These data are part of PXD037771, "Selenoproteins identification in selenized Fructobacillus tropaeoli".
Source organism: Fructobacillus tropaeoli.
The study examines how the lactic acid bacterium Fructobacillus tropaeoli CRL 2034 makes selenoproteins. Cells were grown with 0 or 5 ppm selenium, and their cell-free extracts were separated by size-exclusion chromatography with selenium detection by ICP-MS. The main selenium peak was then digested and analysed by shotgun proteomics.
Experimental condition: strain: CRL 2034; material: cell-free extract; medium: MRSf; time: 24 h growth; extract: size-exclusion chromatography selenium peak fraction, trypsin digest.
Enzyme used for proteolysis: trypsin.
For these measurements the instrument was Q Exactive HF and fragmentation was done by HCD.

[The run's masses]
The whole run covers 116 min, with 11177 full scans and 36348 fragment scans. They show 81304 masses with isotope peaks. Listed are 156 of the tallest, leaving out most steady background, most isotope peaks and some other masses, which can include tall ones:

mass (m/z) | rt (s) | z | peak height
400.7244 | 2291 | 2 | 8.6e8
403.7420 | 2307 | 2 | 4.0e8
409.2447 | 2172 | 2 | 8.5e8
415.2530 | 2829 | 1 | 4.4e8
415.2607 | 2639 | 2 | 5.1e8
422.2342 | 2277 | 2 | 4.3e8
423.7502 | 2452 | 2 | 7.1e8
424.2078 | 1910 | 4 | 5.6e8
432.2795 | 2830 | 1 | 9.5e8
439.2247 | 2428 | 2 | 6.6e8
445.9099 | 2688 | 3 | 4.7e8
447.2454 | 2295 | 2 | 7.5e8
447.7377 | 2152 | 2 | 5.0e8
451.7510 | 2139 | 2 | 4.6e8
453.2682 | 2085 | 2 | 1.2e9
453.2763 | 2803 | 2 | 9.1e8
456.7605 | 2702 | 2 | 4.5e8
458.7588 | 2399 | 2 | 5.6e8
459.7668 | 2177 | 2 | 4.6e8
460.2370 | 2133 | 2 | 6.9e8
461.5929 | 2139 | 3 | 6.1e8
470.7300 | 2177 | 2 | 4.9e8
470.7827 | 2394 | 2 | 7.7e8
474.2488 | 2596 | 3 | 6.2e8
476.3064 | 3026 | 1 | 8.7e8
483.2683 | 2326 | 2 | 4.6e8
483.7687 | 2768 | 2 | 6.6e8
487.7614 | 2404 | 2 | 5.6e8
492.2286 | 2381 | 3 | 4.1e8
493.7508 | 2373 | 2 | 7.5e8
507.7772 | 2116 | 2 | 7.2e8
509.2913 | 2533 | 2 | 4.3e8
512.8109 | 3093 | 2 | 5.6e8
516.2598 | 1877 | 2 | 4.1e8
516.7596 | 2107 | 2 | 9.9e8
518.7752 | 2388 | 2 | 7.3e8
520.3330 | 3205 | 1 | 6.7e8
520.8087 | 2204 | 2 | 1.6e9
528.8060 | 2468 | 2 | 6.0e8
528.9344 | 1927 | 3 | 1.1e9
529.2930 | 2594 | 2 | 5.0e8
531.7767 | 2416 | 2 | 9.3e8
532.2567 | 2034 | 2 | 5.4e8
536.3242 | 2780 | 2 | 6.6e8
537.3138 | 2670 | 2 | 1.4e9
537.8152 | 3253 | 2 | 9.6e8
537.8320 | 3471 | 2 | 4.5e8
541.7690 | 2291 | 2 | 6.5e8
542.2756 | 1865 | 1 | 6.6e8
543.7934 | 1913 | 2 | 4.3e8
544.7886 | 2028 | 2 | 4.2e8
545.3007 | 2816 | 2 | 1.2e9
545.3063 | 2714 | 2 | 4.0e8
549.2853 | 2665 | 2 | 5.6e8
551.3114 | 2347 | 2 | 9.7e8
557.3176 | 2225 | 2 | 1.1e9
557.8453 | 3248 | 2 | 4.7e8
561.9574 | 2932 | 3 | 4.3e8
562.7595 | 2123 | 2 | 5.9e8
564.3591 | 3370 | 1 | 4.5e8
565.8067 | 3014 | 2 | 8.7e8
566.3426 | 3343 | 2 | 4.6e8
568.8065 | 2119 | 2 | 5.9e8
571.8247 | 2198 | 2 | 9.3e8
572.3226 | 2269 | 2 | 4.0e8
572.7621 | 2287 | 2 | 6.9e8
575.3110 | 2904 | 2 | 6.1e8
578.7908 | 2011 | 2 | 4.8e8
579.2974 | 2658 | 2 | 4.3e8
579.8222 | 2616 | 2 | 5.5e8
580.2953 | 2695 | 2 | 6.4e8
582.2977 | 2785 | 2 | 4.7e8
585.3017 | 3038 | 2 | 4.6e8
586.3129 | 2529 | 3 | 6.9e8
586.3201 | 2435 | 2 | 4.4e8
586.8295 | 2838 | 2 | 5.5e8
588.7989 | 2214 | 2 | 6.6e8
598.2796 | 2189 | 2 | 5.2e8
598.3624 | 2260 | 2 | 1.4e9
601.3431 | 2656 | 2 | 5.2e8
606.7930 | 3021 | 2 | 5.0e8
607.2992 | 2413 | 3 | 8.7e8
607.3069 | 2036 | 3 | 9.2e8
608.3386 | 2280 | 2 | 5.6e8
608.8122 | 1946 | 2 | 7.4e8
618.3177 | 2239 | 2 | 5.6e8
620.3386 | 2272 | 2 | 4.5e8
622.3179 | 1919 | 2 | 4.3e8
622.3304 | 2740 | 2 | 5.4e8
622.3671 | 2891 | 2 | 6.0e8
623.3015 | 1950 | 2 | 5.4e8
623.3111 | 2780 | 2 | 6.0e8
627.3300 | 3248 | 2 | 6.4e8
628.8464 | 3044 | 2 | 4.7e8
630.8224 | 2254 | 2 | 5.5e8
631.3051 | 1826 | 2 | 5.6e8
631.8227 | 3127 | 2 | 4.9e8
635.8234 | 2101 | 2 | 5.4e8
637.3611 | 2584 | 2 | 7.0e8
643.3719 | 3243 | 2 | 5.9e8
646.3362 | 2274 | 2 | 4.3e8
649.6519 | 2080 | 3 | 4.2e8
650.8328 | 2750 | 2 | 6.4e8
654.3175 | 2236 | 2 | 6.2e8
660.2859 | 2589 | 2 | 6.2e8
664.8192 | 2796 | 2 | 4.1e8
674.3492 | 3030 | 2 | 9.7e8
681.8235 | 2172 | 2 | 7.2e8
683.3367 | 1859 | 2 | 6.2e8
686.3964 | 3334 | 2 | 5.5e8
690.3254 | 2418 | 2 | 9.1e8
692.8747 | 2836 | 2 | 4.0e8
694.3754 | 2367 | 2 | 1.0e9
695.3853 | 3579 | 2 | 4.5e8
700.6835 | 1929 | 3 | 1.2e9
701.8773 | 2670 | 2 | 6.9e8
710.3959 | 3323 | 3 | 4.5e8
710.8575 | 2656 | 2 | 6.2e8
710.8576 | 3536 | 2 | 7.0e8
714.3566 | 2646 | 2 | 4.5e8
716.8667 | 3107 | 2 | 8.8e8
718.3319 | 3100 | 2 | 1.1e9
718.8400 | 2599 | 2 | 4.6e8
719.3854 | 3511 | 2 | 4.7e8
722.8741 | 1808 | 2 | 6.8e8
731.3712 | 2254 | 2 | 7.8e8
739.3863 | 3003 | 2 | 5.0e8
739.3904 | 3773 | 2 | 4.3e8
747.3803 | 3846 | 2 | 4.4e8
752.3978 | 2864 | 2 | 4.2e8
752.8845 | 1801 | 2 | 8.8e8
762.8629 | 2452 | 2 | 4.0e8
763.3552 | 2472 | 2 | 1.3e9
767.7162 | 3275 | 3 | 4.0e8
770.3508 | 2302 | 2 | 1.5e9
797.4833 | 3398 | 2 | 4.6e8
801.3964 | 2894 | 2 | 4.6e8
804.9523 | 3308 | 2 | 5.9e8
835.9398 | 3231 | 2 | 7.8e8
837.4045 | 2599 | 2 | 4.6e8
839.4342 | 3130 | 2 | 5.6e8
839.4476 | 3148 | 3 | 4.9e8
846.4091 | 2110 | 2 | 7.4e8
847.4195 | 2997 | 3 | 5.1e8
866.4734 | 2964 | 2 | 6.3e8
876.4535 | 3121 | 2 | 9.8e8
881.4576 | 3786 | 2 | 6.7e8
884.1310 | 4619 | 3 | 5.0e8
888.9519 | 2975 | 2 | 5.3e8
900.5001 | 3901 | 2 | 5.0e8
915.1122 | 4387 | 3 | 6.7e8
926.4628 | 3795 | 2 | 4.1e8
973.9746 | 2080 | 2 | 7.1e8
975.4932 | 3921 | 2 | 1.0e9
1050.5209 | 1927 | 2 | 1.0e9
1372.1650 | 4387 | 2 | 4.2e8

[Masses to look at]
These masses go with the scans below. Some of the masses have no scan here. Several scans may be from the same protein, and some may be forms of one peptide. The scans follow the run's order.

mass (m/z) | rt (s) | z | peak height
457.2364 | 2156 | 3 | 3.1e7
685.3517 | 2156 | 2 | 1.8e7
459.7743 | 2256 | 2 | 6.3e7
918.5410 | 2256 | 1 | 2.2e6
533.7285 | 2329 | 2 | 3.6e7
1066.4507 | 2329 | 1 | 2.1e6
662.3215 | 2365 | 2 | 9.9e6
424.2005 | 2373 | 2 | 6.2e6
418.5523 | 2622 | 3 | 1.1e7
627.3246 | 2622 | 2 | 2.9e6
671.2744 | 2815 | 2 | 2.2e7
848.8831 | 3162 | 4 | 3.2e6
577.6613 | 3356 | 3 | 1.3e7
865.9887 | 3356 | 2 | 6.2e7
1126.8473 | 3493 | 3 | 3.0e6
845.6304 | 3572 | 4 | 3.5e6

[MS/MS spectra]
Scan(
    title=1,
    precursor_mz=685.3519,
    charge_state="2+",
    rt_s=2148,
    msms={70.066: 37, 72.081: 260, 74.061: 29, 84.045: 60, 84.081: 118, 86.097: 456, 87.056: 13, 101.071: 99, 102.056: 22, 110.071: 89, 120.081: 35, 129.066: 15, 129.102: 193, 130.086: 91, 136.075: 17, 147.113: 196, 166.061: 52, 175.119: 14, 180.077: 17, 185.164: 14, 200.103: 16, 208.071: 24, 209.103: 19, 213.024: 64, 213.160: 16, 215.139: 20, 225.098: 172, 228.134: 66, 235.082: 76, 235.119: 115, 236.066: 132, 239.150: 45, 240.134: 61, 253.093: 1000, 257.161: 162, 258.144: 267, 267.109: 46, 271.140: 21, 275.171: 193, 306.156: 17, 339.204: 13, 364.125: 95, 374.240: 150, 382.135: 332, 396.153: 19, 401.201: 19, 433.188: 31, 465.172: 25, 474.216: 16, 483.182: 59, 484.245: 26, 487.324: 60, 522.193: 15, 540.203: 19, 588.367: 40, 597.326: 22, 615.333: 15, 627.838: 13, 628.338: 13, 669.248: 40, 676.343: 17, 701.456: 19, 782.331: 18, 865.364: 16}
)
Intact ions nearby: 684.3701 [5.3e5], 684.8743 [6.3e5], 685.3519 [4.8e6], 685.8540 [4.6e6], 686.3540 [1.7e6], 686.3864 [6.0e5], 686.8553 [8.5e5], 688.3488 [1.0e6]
Annotated peaks: y1 = 147.11, y2 = 275.17, y3 = 374.24, y4 = 487.32, y5 = 588.37, y6 = 701.46, y11²⁺ = 627.84, b2 = 253.09, b3 = 382.14, b4 = 483.18, b5 = 540.20, b6 = 669.25, b7 = 782.33, y1-H2O = 129.10, y1-NH3 = 130.09, y2-H2O = 257.16, y2-NH3 = 258.14, b2-H2O = 235.08, b3-H2O = 364.13, b4-H2O = 465.17, b5-H2O = 522.19, b8-H2O = 865.36, b8-H2O²⁺ = 433.19, a2 = 225.10, parent-H2O²⁺ = 676.34, int LV-CO = 185.16, int LV = 213.16, int LT = 215.14, int VQ = 228.13, int HE = 267.11, int TGEL = 401.20, immonium V = 72.08, immonium T = 74.06, immonium E-H2O = 84.05, immonium K-NH3 = 84.08, immonium L/I = 86.10, immonium Q = 101.07, immonium E = 102.06, immonium H = 110.07, y11²⁺ iso1 = 628.34
Sequence: DHETGELTLVQK
Estimated probability: 99%

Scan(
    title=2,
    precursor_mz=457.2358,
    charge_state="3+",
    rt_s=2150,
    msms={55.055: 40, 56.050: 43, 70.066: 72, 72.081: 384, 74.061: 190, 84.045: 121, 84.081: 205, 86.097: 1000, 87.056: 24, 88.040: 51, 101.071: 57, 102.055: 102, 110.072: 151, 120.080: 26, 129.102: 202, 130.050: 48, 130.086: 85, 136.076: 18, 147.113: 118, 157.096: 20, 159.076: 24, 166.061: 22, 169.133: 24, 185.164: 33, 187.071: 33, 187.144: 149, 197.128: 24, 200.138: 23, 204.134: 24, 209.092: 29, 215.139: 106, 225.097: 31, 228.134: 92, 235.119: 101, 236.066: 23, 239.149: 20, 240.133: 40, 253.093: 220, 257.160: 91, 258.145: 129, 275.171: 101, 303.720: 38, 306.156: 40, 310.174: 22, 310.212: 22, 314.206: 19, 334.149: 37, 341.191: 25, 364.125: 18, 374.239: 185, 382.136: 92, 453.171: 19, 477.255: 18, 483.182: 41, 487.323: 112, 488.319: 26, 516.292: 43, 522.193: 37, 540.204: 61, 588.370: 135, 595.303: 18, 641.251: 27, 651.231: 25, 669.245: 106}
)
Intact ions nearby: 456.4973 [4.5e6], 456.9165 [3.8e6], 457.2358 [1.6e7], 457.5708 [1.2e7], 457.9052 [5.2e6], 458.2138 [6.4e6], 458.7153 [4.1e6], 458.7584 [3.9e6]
The same neutral mass as scan 1, at another charge and at about the same time. The peaks in common include scan 1's b4, b5, b6, y1, y2, y3, y4 and y5.
Annotated peaks: y1 = 147.11, y1²⁺ = 74.06, y2 = 275.17, y3 = 374.24, y4 = 487.32, y5 = 588.37, b2 = 253.09, b3 = 382.14, b4 = 483.18, b5 = 540.20, b6 = 669.25, y1-H2O = 129.10, y1-NH3 = 130.09, y2-H2O = 257.16, y2-NH3 = 258.15, b3-H2O = 364.13, b5-H2O = 522.19, b6-H2O = 651.23, a1 = 88.04, a2 = 225.10, a6 = 641.25, int TG = 159.08, int GE = 187.07, int LT-CO = 187.14, int LT-H2O = 197.13, int VQ-CO = 200.14, int LT = 215.14, int VQ = 228.13, int TLV = 314.21, immonium V = 72.08, immonium E-H2O = 84.05, immonium K-NH3 = 84.08, immonium L/I = 86.10, immonium Q = 101.07, immonium E = 102.06, immonium H = 110.07
Sequence: DHETGELTLVQK
Estimated probability: 99%

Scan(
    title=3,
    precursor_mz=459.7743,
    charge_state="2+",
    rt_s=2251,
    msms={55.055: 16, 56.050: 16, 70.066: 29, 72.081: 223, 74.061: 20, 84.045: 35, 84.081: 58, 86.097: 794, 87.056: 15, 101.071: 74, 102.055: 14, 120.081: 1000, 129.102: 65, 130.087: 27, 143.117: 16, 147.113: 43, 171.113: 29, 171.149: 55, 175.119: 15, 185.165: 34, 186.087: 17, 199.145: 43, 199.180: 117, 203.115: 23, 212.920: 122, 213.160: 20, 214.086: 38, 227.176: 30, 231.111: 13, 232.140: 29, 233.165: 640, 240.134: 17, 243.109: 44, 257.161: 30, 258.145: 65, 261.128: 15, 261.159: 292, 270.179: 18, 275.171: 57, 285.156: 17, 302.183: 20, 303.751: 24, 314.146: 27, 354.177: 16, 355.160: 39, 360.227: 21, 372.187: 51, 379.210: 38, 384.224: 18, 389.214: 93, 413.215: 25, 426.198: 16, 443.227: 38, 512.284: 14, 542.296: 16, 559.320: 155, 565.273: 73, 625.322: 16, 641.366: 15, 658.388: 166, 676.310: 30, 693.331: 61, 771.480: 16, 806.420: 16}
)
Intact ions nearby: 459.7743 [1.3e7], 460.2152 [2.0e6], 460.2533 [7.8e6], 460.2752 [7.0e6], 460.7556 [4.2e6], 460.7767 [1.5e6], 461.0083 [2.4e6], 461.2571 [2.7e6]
Annotated peaks: y1 = 147.11, y2 = 275.17, y3 = 389.21, y5 = 559.32, y6 = 658.39, b2 = 261.16, b3 = 360.23, y1-H2O = 129.10, y1-NH3 = 130.09, y2-H2O = 257.16, y2-NH3 = 258.15, y3-NH3 = 372.19, y4-NH3 = 443.23, y5-NH3 = 542.30, y6-NH3 = 641.37, a2 = 233.17, int VA-CO = 143.12, int VA = 171.11, int VV-CO = 171.15, int LV-CO = 185.17, int AN = 186.09, int VV = 199.15, int LV = 213.16, int NQ = 243.11, int VVA = 270.18, int VAN = 285.16, int ANQ = 314.15, int VVAN = 384.22, int VANQ = 413.22, immonium V = 72.08, immonium Q-NH3 = 84.05, immonium K-NH3 = 84.08, immonium L/I = 86.10, immonium N = 87.06, immonium Q = 101.07, immonium F = 120.08
Sequence: FLVVANQK
Estimated probability: 99%
Likely interfering peptide: ILQGEFGR/2 at m/z 460.25, with y1 = 175.12, b2 = 227.18, y2 = 232.14, y3 = 379.21, y5 = 565.27, y6 = 693.33, y7 = 806.42

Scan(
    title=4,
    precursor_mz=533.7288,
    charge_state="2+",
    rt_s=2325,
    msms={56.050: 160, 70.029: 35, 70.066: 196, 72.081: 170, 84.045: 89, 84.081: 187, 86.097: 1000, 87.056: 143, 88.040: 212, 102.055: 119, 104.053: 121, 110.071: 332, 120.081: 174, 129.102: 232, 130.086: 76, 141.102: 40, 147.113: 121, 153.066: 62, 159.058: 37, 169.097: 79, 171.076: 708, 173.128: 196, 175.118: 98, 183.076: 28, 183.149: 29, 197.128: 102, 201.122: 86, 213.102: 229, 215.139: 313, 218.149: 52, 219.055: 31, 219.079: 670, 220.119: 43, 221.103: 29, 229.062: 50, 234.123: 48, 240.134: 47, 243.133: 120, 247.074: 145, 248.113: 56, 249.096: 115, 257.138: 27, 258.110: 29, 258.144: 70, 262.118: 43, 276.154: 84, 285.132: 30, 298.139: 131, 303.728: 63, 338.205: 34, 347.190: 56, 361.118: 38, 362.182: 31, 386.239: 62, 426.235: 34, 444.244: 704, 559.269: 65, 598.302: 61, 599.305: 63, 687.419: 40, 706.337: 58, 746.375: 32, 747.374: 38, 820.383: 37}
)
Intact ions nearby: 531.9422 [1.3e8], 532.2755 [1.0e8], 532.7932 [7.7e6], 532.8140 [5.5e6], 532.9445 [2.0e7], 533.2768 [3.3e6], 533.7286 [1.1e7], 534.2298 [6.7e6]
Annotated peaks: y1 = 147.11, y2 = 276.15, y3 = 347.19, y4 = 444.24, y5 = 559.27, y6 = 706.34, y7 = 820.38, b2 = 247.07, b3 = 361.12, y1-H2O = 129.10, y1-NH3 = 130.09, y2-H2O = 258.14, y4-H2O = 426.24, b2-H2O = 229.06, a1 = 88.04, a2 = 219.08, int PAE = 298.14, immonium P = 70.07, immonium E-H2O = 84.05, immonium K-NH3 = 84.08, immonium N = 87.06, immonium E = 102.06, immonium M = 104.05, immonium F = 120.08
Sequence: DMNFDPAEK
Estimated probability: 99%

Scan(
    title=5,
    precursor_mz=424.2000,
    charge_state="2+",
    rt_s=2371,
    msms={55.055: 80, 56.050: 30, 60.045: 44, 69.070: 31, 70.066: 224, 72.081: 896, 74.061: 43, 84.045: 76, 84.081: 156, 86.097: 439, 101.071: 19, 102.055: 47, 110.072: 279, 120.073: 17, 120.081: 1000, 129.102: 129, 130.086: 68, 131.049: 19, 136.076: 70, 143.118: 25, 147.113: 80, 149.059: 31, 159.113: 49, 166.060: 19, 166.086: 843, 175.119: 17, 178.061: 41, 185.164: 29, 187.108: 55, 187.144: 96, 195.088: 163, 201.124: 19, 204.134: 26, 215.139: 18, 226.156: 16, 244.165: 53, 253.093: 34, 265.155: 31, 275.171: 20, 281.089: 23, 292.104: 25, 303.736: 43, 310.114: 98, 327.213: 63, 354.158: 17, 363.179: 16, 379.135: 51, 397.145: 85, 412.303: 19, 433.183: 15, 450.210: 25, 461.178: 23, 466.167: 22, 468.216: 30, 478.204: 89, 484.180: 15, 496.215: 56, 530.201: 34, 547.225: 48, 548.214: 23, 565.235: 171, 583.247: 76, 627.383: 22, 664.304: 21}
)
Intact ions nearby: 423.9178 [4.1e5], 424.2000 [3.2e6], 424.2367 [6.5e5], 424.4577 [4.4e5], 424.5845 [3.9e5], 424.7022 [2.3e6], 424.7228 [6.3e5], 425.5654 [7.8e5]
Annotated peaks: y1 = 166.09, y2 = 265.16, b2 = 195.09, b3 = 310.11, b4 = 397.15, b5 = 496.22, b6 = 583.25, b3-H2O = 292.10, b4-H2O = 379.14, b5-H2O = 478.20, b6-H2O = 565.24, b7-H2O = 664.30, a5 = 468.22, int SV-CO = 159.11, int SV = 187.11, int HD = 253.09, immonium S = 60.05, immonium V = 72.08, immonium H = 110.07, immonium F = 120.08
Sequence: GHDSVSVF
Estimated probability: 99%

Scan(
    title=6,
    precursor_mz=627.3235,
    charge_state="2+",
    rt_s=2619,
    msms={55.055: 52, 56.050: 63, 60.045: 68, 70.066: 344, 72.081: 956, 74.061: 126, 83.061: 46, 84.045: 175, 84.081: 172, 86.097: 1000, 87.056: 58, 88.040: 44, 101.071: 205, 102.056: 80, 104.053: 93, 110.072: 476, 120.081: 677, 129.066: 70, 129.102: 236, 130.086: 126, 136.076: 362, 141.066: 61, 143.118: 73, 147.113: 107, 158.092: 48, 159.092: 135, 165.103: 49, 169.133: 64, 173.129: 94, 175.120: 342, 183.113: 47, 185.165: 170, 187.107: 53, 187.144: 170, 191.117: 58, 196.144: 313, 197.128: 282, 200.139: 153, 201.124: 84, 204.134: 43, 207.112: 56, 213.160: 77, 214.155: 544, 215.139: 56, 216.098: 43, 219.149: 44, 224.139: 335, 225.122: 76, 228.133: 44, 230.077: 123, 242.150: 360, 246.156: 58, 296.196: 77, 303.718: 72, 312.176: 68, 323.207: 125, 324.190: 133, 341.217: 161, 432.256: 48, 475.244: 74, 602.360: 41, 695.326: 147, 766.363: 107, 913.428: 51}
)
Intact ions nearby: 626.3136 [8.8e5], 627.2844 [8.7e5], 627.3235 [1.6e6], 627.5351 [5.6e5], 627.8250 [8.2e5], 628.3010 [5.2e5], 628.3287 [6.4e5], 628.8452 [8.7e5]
Annotated peaks: y1 = 175.12, y2 = 312.18, y3 = 475.24, y5 = 695.33, y6 = 766.36, y7 = 913.43, b2 = 242.15, b3 = 341.22, y1-NH3 = 158.09, b2-H2O = 224.14, b2-NH3 = 225.12, b3-H2O = 323.21, b3-NH3 = 324.19, a1 = 101.07, a2 = 214.16, int AG = 129.07, int LV-CO = 185.17, int LV = 213.16, immonium V = 72.08, immonium Q-NH3 = 84.05, immonium L/I = 86.10, immonium H = 110.07, immonium F = 120.08, immonium Y = 136.08
Sequence: QLVFAGYYHR
Estimated probability: 99%

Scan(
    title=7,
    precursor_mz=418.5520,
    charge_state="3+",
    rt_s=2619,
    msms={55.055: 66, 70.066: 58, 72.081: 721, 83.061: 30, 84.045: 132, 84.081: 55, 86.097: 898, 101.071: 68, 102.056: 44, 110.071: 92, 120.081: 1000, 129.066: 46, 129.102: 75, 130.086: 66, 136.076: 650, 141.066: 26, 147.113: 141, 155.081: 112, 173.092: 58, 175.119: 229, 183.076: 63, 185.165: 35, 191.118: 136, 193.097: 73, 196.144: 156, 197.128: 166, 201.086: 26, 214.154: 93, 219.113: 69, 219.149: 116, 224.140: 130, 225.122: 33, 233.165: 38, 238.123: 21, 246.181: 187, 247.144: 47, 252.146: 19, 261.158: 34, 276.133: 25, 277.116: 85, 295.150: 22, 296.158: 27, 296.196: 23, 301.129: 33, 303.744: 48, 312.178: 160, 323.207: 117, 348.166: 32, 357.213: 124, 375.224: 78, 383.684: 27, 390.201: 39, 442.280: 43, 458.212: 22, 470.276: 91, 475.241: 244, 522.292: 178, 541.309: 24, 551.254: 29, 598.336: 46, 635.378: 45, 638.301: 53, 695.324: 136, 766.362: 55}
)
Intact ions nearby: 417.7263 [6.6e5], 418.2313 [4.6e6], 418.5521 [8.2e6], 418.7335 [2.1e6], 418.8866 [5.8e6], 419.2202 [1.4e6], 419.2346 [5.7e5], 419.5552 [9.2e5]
Same neutral mass as scan 6, in a different charge state and at about the same time. The peaks in common include scan 6's y1, y2, y3, y5 and y6.
Annotated peaks: y1 = 175.12, y2 = 312.18, y3 = 475.24, y3²⁺ = 238.12, y4 = 638.30, y5 = 695.32, y5²⁺ = 348.17, y6 = 766.36, y6²⁺ = 383.68, y2-NH3 = 295.15, y3-NH3 = 458.21, b2-H2O = 224.14, b2-NH3 = 225.12, b3-H2O = 323.21, b4-H2O = 470.28, b5-H2O = 541.31, b6-H2O = 598.34, a1 = 101.07, a2 = 214.15, int AG = 129.07, int FA-CO = 191.12, int FA = 219.11, int VF-CO = 219.15, int VF = 247.14, int FAG = 276.13, int YH = 301.13, immonium V = 72.08, immonium Q-NH3 = 84.05, immonium L/I = 86.10, immonium H = 110.07, immonium F = 120.08, immonium Y = 136.08
Sequence: QLVFAGYYHR
Estimated probability: 99%

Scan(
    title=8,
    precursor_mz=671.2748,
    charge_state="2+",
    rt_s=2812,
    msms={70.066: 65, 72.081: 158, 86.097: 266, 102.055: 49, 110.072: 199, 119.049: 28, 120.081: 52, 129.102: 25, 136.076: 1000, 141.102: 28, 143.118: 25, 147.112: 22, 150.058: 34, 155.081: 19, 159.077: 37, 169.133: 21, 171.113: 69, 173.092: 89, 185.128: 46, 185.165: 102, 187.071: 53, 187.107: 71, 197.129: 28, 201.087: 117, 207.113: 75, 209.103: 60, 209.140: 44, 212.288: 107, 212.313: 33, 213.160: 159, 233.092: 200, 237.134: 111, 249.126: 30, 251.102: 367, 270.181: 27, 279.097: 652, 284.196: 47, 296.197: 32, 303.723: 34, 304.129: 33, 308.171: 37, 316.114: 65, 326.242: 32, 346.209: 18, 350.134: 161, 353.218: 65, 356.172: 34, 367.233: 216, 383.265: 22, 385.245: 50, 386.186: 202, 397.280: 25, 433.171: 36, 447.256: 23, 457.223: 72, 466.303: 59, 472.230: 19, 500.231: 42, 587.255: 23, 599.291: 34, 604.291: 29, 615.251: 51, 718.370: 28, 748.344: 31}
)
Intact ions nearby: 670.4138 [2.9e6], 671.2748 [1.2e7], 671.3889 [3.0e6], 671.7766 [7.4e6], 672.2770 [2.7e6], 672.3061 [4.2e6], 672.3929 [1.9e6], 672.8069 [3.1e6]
Annotated peaks: y1 = 150.06, y2 = 249.13, y3 = 386.19, y4 = 457.22, y5 = 604.29, y7 = 748.34, b2 = 279.10, b3 = 350.13, a2 = 251.10, int DA-CO = 159.08, int AE-CO = 173.09, int DA = 187.07, int AE = 201.09, int AH = 209.10, int HV-CO = 209.14, int HV = 237.13, int AHV = 308.17, int DAE = 316.11, int FAH = 356.17, immonium V = 72.08, immonium E = 102.06, immonium H = 110.07, immonium F = 120.08, immonium Y = 136.08
Sequence: YDAEDGSFAHVM
Estimated probability: 99%

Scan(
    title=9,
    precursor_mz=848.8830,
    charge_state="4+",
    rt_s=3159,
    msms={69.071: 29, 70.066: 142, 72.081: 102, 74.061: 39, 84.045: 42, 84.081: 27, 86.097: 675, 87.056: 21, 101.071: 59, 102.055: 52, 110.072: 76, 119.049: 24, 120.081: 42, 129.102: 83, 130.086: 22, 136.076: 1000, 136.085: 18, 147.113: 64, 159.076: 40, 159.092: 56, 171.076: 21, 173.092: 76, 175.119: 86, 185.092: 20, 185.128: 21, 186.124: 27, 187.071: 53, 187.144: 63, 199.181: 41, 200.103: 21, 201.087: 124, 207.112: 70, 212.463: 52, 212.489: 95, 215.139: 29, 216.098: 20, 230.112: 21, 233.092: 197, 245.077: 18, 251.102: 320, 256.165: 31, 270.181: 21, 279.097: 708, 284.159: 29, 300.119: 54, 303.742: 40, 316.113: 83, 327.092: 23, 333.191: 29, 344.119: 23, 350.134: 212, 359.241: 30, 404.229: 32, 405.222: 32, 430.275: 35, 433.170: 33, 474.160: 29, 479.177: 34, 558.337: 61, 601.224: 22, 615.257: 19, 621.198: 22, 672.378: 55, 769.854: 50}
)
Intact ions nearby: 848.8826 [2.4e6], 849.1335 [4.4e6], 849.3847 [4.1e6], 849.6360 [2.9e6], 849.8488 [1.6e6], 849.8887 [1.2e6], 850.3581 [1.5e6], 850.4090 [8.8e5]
Annotated peaks: y1 = 175.12, y3 = 359.24, y4 = 430.28, y6 = 558.34, y7 = 672.38, y8²⁺ = 405.22, y14²⁺ = 769.85, b2 = 279.10, b3 = 350.13, b4 = 479.18, a2 = 251.10, int DA-CO = 159.08, int AE-CO = 173.09, int PS = 185.09, int AI = 185.13, int DA = 187.07, int TI-CO = 187.14, int GAA = 200.10, int AE = 201.09, int TI = 215.14, int ED = 245.08, int AAI = 256.17, int PSD = 300.12, int DAE = 316.11, int PSDWD = 601.22, immonium P = 70.07, immonium V = 72.08, immonium T = 74.06, immonium E-H2O = 84.05, immonium L/I = 86.10, immonium N = 87.06, immonium E = 102.06, immonium H = 110.07, immonium F = 120.08, immonium Y = 136.08, immonium W = 159.09
Sequence: YDAEDGSFAHVM[+15.9949]TISTIPSDWDEHNGAAAIR
Estimated probability: 90%

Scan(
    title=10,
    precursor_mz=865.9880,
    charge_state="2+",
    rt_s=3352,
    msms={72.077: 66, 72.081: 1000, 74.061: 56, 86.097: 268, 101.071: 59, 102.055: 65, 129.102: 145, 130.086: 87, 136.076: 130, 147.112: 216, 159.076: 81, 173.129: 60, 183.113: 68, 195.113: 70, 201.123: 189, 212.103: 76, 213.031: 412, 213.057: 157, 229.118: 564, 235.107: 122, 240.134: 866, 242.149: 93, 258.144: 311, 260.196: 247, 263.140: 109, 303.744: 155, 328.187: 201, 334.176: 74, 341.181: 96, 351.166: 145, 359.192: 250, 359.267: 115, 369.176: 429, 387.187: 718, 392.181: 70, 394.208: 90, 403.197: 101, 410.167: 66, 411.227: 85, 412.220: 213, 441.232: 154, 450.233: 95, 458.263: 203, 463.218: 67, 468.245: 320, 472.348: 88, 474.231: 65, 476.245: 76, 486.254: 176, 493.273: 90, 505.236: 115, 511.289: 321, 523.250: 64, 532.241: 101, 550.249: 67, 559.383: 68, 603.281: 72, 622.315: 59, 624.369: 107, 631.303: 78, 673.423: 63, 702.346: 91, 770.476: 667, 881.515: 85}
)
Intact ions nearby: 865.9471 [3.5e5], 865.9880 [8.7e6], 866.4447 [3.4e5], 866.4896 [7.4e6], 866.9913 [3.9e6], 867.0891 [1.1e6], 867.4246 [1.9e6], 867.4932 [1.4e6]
Annotated peaks: y1 = 147.11, y2 = 260.20, y3 = 359.27, y4 = 472.35, y5 = 559.38, y7 = 673.42, y8 = 770.48, b2 = 159.08, b3 = 258.14, b4 = 387.19, b5 = 486.25, y1-H2O = 129.10, y1-NH3 = 130.09, y9-NH3 = 881.52, b3-H2O = 240.13, b4-H2O = 369.18, b5-H2O = 468.25, b6-H2O = 631.30, b7-H2O = 702.35, a4 = 359.19, a5 = 458.26, int TV-CO = 173.13, int TV-H2O = 183.11, int TV = 201.12, int PGG = 212.10, int VE = 229.12, int YA = 235.11, int IQ = 242.15, int VY = 263.14, int VEV = 328.19, int VYA = 334.18, int EVY = 392.18, int PGGSL = 412.22, int EVYA = 463.22, int PGGSLV = 511.29, immonium V = 72.08, immonium T = 74.06, immonium L/I = 86.10, immonium Q = 101.07, immonium E = 102.06, immonium Y = 136.08
Sequence: GTVEVYAIQPGGSLVLK
Estimated probability: 99%

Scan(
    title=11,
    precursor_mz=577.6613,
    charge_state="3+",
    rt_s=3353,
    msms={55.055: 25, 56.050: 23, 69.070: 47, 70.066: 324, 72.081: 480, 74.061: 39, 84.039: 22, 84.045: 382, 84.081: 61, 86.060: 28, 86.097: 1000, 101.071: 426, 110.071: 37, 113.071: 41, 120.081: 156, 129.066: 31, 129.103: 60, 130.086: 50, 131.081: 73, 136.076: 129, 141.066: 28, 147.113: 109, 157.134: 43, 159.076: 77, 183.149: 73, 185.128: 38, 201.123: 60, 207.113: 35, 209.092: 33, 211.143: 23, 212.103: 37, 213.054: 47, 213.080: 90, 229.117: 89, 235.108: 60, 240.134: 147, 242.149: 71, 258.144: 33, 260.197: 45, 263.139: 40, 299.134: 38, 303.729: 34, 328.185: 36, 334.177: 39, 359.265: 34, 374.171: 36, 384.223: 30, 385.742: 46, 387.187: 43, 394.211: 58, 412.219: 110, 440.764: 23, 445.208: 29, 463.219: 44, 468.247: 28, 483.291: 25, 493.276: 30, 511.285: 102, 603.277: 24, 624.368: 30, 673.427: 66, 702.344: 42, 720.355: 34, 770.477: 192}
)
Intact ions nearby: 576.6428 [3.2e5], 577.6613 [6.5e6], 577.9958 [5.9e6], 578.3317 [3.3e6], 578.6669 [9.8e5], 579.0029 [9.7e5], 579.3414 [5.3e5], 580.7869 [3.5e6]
Same neutral mass as scan 10, at another charge and at about the same time. The peaks in common include that scan's b2, b3, b4, y1, y2, y3, y7 and y8.
Annotated peaks: y1 = 147.11, y1²⁺ = 74.06, y2 = 260.20, y3 = 359.27, y7 = 673.43, y8 = 770.48, y8²⁺ = 385.74, b2 = 159.08, b3 = 258.14, b4 = 387.19, b7 = 720.36, y1-H2O = 129.10, y1-NH3 = 130.09, y9-H2O²⁺ = 440.76, b2-H2O = 141.07, b3-H2O = 240.13, b5-H2O = 468.25, b7-H2O = 702.34, a2 = 131.08, int AI-CO = 157.13, int AI = 185.13, int TV = 201.12, int YA-CO = 207.11, int PGG = 212.10, int VE = 229.12, int YA = 235.11, int IQ = 242.15, int VY = 263.14, int PGGS = 299.13, int VEV = 328.19, int VYA = 334.18, int PGGSL = 412.22, int EVYA = 463.22, int PGGSLV = 511.29, immonium P = 70.07, immonium V = 72.08, immonium E-H2O = 84.05, immonium K-NH3 = 84.08, immonium L/I = 86.10, immonium Q = 101.07, immonium Y = 136.08
Sequence: GTVEVYAIQPGGSLVLK
Estimated probability: 99%

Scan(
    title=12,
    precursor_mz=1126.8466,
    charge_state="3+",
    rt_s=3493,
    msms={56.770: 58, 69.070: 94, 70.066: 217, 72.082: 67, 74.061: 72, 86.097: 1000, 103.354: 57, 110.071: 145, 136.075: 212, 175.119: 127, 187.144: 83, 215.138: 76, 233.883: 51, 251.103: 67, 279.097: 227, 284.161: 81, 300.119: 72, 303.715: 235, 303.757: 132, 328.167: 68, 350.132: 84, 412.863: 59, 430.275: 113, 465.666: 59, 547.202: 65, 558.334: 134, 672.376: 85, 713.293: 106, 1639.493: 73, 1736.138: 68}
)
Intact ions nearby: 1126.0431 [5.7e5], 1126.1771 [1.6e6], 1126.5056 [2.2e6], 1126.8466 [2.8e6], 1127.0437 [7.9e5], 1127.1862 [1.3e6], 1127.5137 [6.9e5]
Annotated peaks: y1 = 175.12, y4 = 430.28, y6 = 558.33, y7 = 672.38, b2 = 279.10, b3 = 350.13, a2 = 251.10, int TI-CO = 187.14, int TI = 215.14, int PSD = 300.12, immonium P = 70.07, immonium V = 72.08, immonium T = 74.06, immonium L/I = 86.10, immonium H = 110.07, immonium Y = 136.08
Sequence: YDAEDGSFAHVMTISTIPSDWDEHNGAAAIR as its M+2 isotope
Estimated probability: 60%
Could also be: something else, 40%

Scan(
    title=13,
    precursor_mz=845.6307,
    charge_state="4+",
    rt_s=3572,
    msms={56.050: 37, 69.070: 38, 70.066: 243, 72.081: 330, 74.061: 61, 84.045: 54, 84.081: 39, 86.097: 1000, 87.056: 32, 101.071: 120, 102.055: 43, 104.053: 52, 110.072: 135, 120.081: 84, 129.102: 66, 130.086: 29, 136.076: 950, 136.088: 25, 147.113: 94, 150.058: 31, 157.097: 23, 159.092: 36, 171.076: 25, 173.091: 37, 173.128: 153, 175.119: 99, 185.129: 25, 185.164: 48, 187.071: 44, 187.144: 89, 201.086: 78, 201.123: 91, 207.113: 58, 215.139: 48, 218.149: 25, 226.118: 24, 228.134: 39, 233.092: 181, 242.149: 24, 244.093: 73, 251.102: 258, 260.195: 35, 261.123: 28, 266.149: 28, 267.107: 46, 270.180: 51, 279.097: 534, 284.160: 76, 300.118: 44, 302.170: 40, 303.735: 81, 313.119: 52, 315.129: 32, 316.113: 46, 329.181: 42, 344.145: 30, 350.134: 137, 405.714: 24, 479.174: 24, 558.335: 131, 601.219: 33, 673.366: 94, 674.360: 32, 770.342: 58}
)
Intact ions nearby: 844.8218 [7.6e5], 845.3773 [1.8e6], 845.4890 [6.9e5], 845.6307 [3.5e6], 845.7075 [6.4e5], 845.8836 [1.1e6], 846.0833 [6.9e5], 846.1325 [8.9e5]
Annotated peaks: none
Sequence: not identified

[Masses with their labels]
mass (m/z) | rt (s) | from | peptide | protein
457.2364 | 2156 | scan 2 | DHETGELTLVQK | 3-carboxymuconate cyclase (A0A3F3GY08)
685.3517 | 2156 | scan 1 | DHETGELTLVQK | 3-carboxymuconate cyclase (A0A3F3GY08)
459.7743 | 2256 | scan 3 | FLVVANQK | 3-carboxymuconate cyclase (A0A3F3GY08)
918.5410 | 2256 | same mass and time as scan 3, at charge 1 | FLVVANQK | 3-carboxymuconate cyclase (A0A3F3GY08)
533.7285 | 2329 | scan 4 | DMNFDPAEK | 3-carboxymuconate cyclase (A0A3F3GY08)
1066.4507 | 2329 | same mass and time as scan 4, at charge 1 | DMNFDPAEK | 3-carboxymuconate cyclase (A0A3F3GY08)
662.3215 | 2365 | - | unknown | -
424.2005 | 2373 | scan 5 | GHDSVSVF | 3-carboxymuconate cyclase (A0A3F3GY08)
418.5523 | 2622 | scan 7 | QLVFAGYYHR | 3-carboxymuconate cyclase (A0A3F3GY08)
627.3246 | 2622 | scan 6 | QLVFAGYYHR | 3-carboxymuconate cyclase (A0A3F3GY08)
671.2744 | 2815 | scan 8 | YDAEDGSFAHVM | 3-carboxymuconate cyclase (A0A3F3GY08)
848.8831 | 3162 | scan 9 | YDAEDGSFAHVM[+15.9949]TISTIPSDWDEHNGAAAIR | 3-carboxymuconate cyclase (A0A3F3GY08)
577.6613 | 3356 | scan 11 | GTVEVYAIQPGGSLVLK | 3-carboxymuconate cyclase (A0A3F3GY08)
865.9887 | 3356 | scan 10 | GTVEVYAIQPGGSLVLK | 3-carboxymuconate cyclase (A0A3F3GY08)
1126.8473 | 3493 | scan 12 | YDAEDGSFAHVMTISTIPSDWDEHNGAAAIR as its M+2 isotope (uncertain) | 3-carboxymuconate cyclase (A0A3F3GY08), if the peptide is right
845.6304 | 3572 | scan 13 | unknown | -

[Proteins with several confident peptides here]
- Scans 1, 2, 3, 4, 5, 6, 7, 8, 9, 10 and 11: 8 peptides of 3-carboxymuconate cyclase (FTRO_0021720, A0A3F3GY08). These scans cover residues 99-125, 217-247, 261-268, 292-308 and 318-329 of its 343 residues. Scan 12 may belong here too.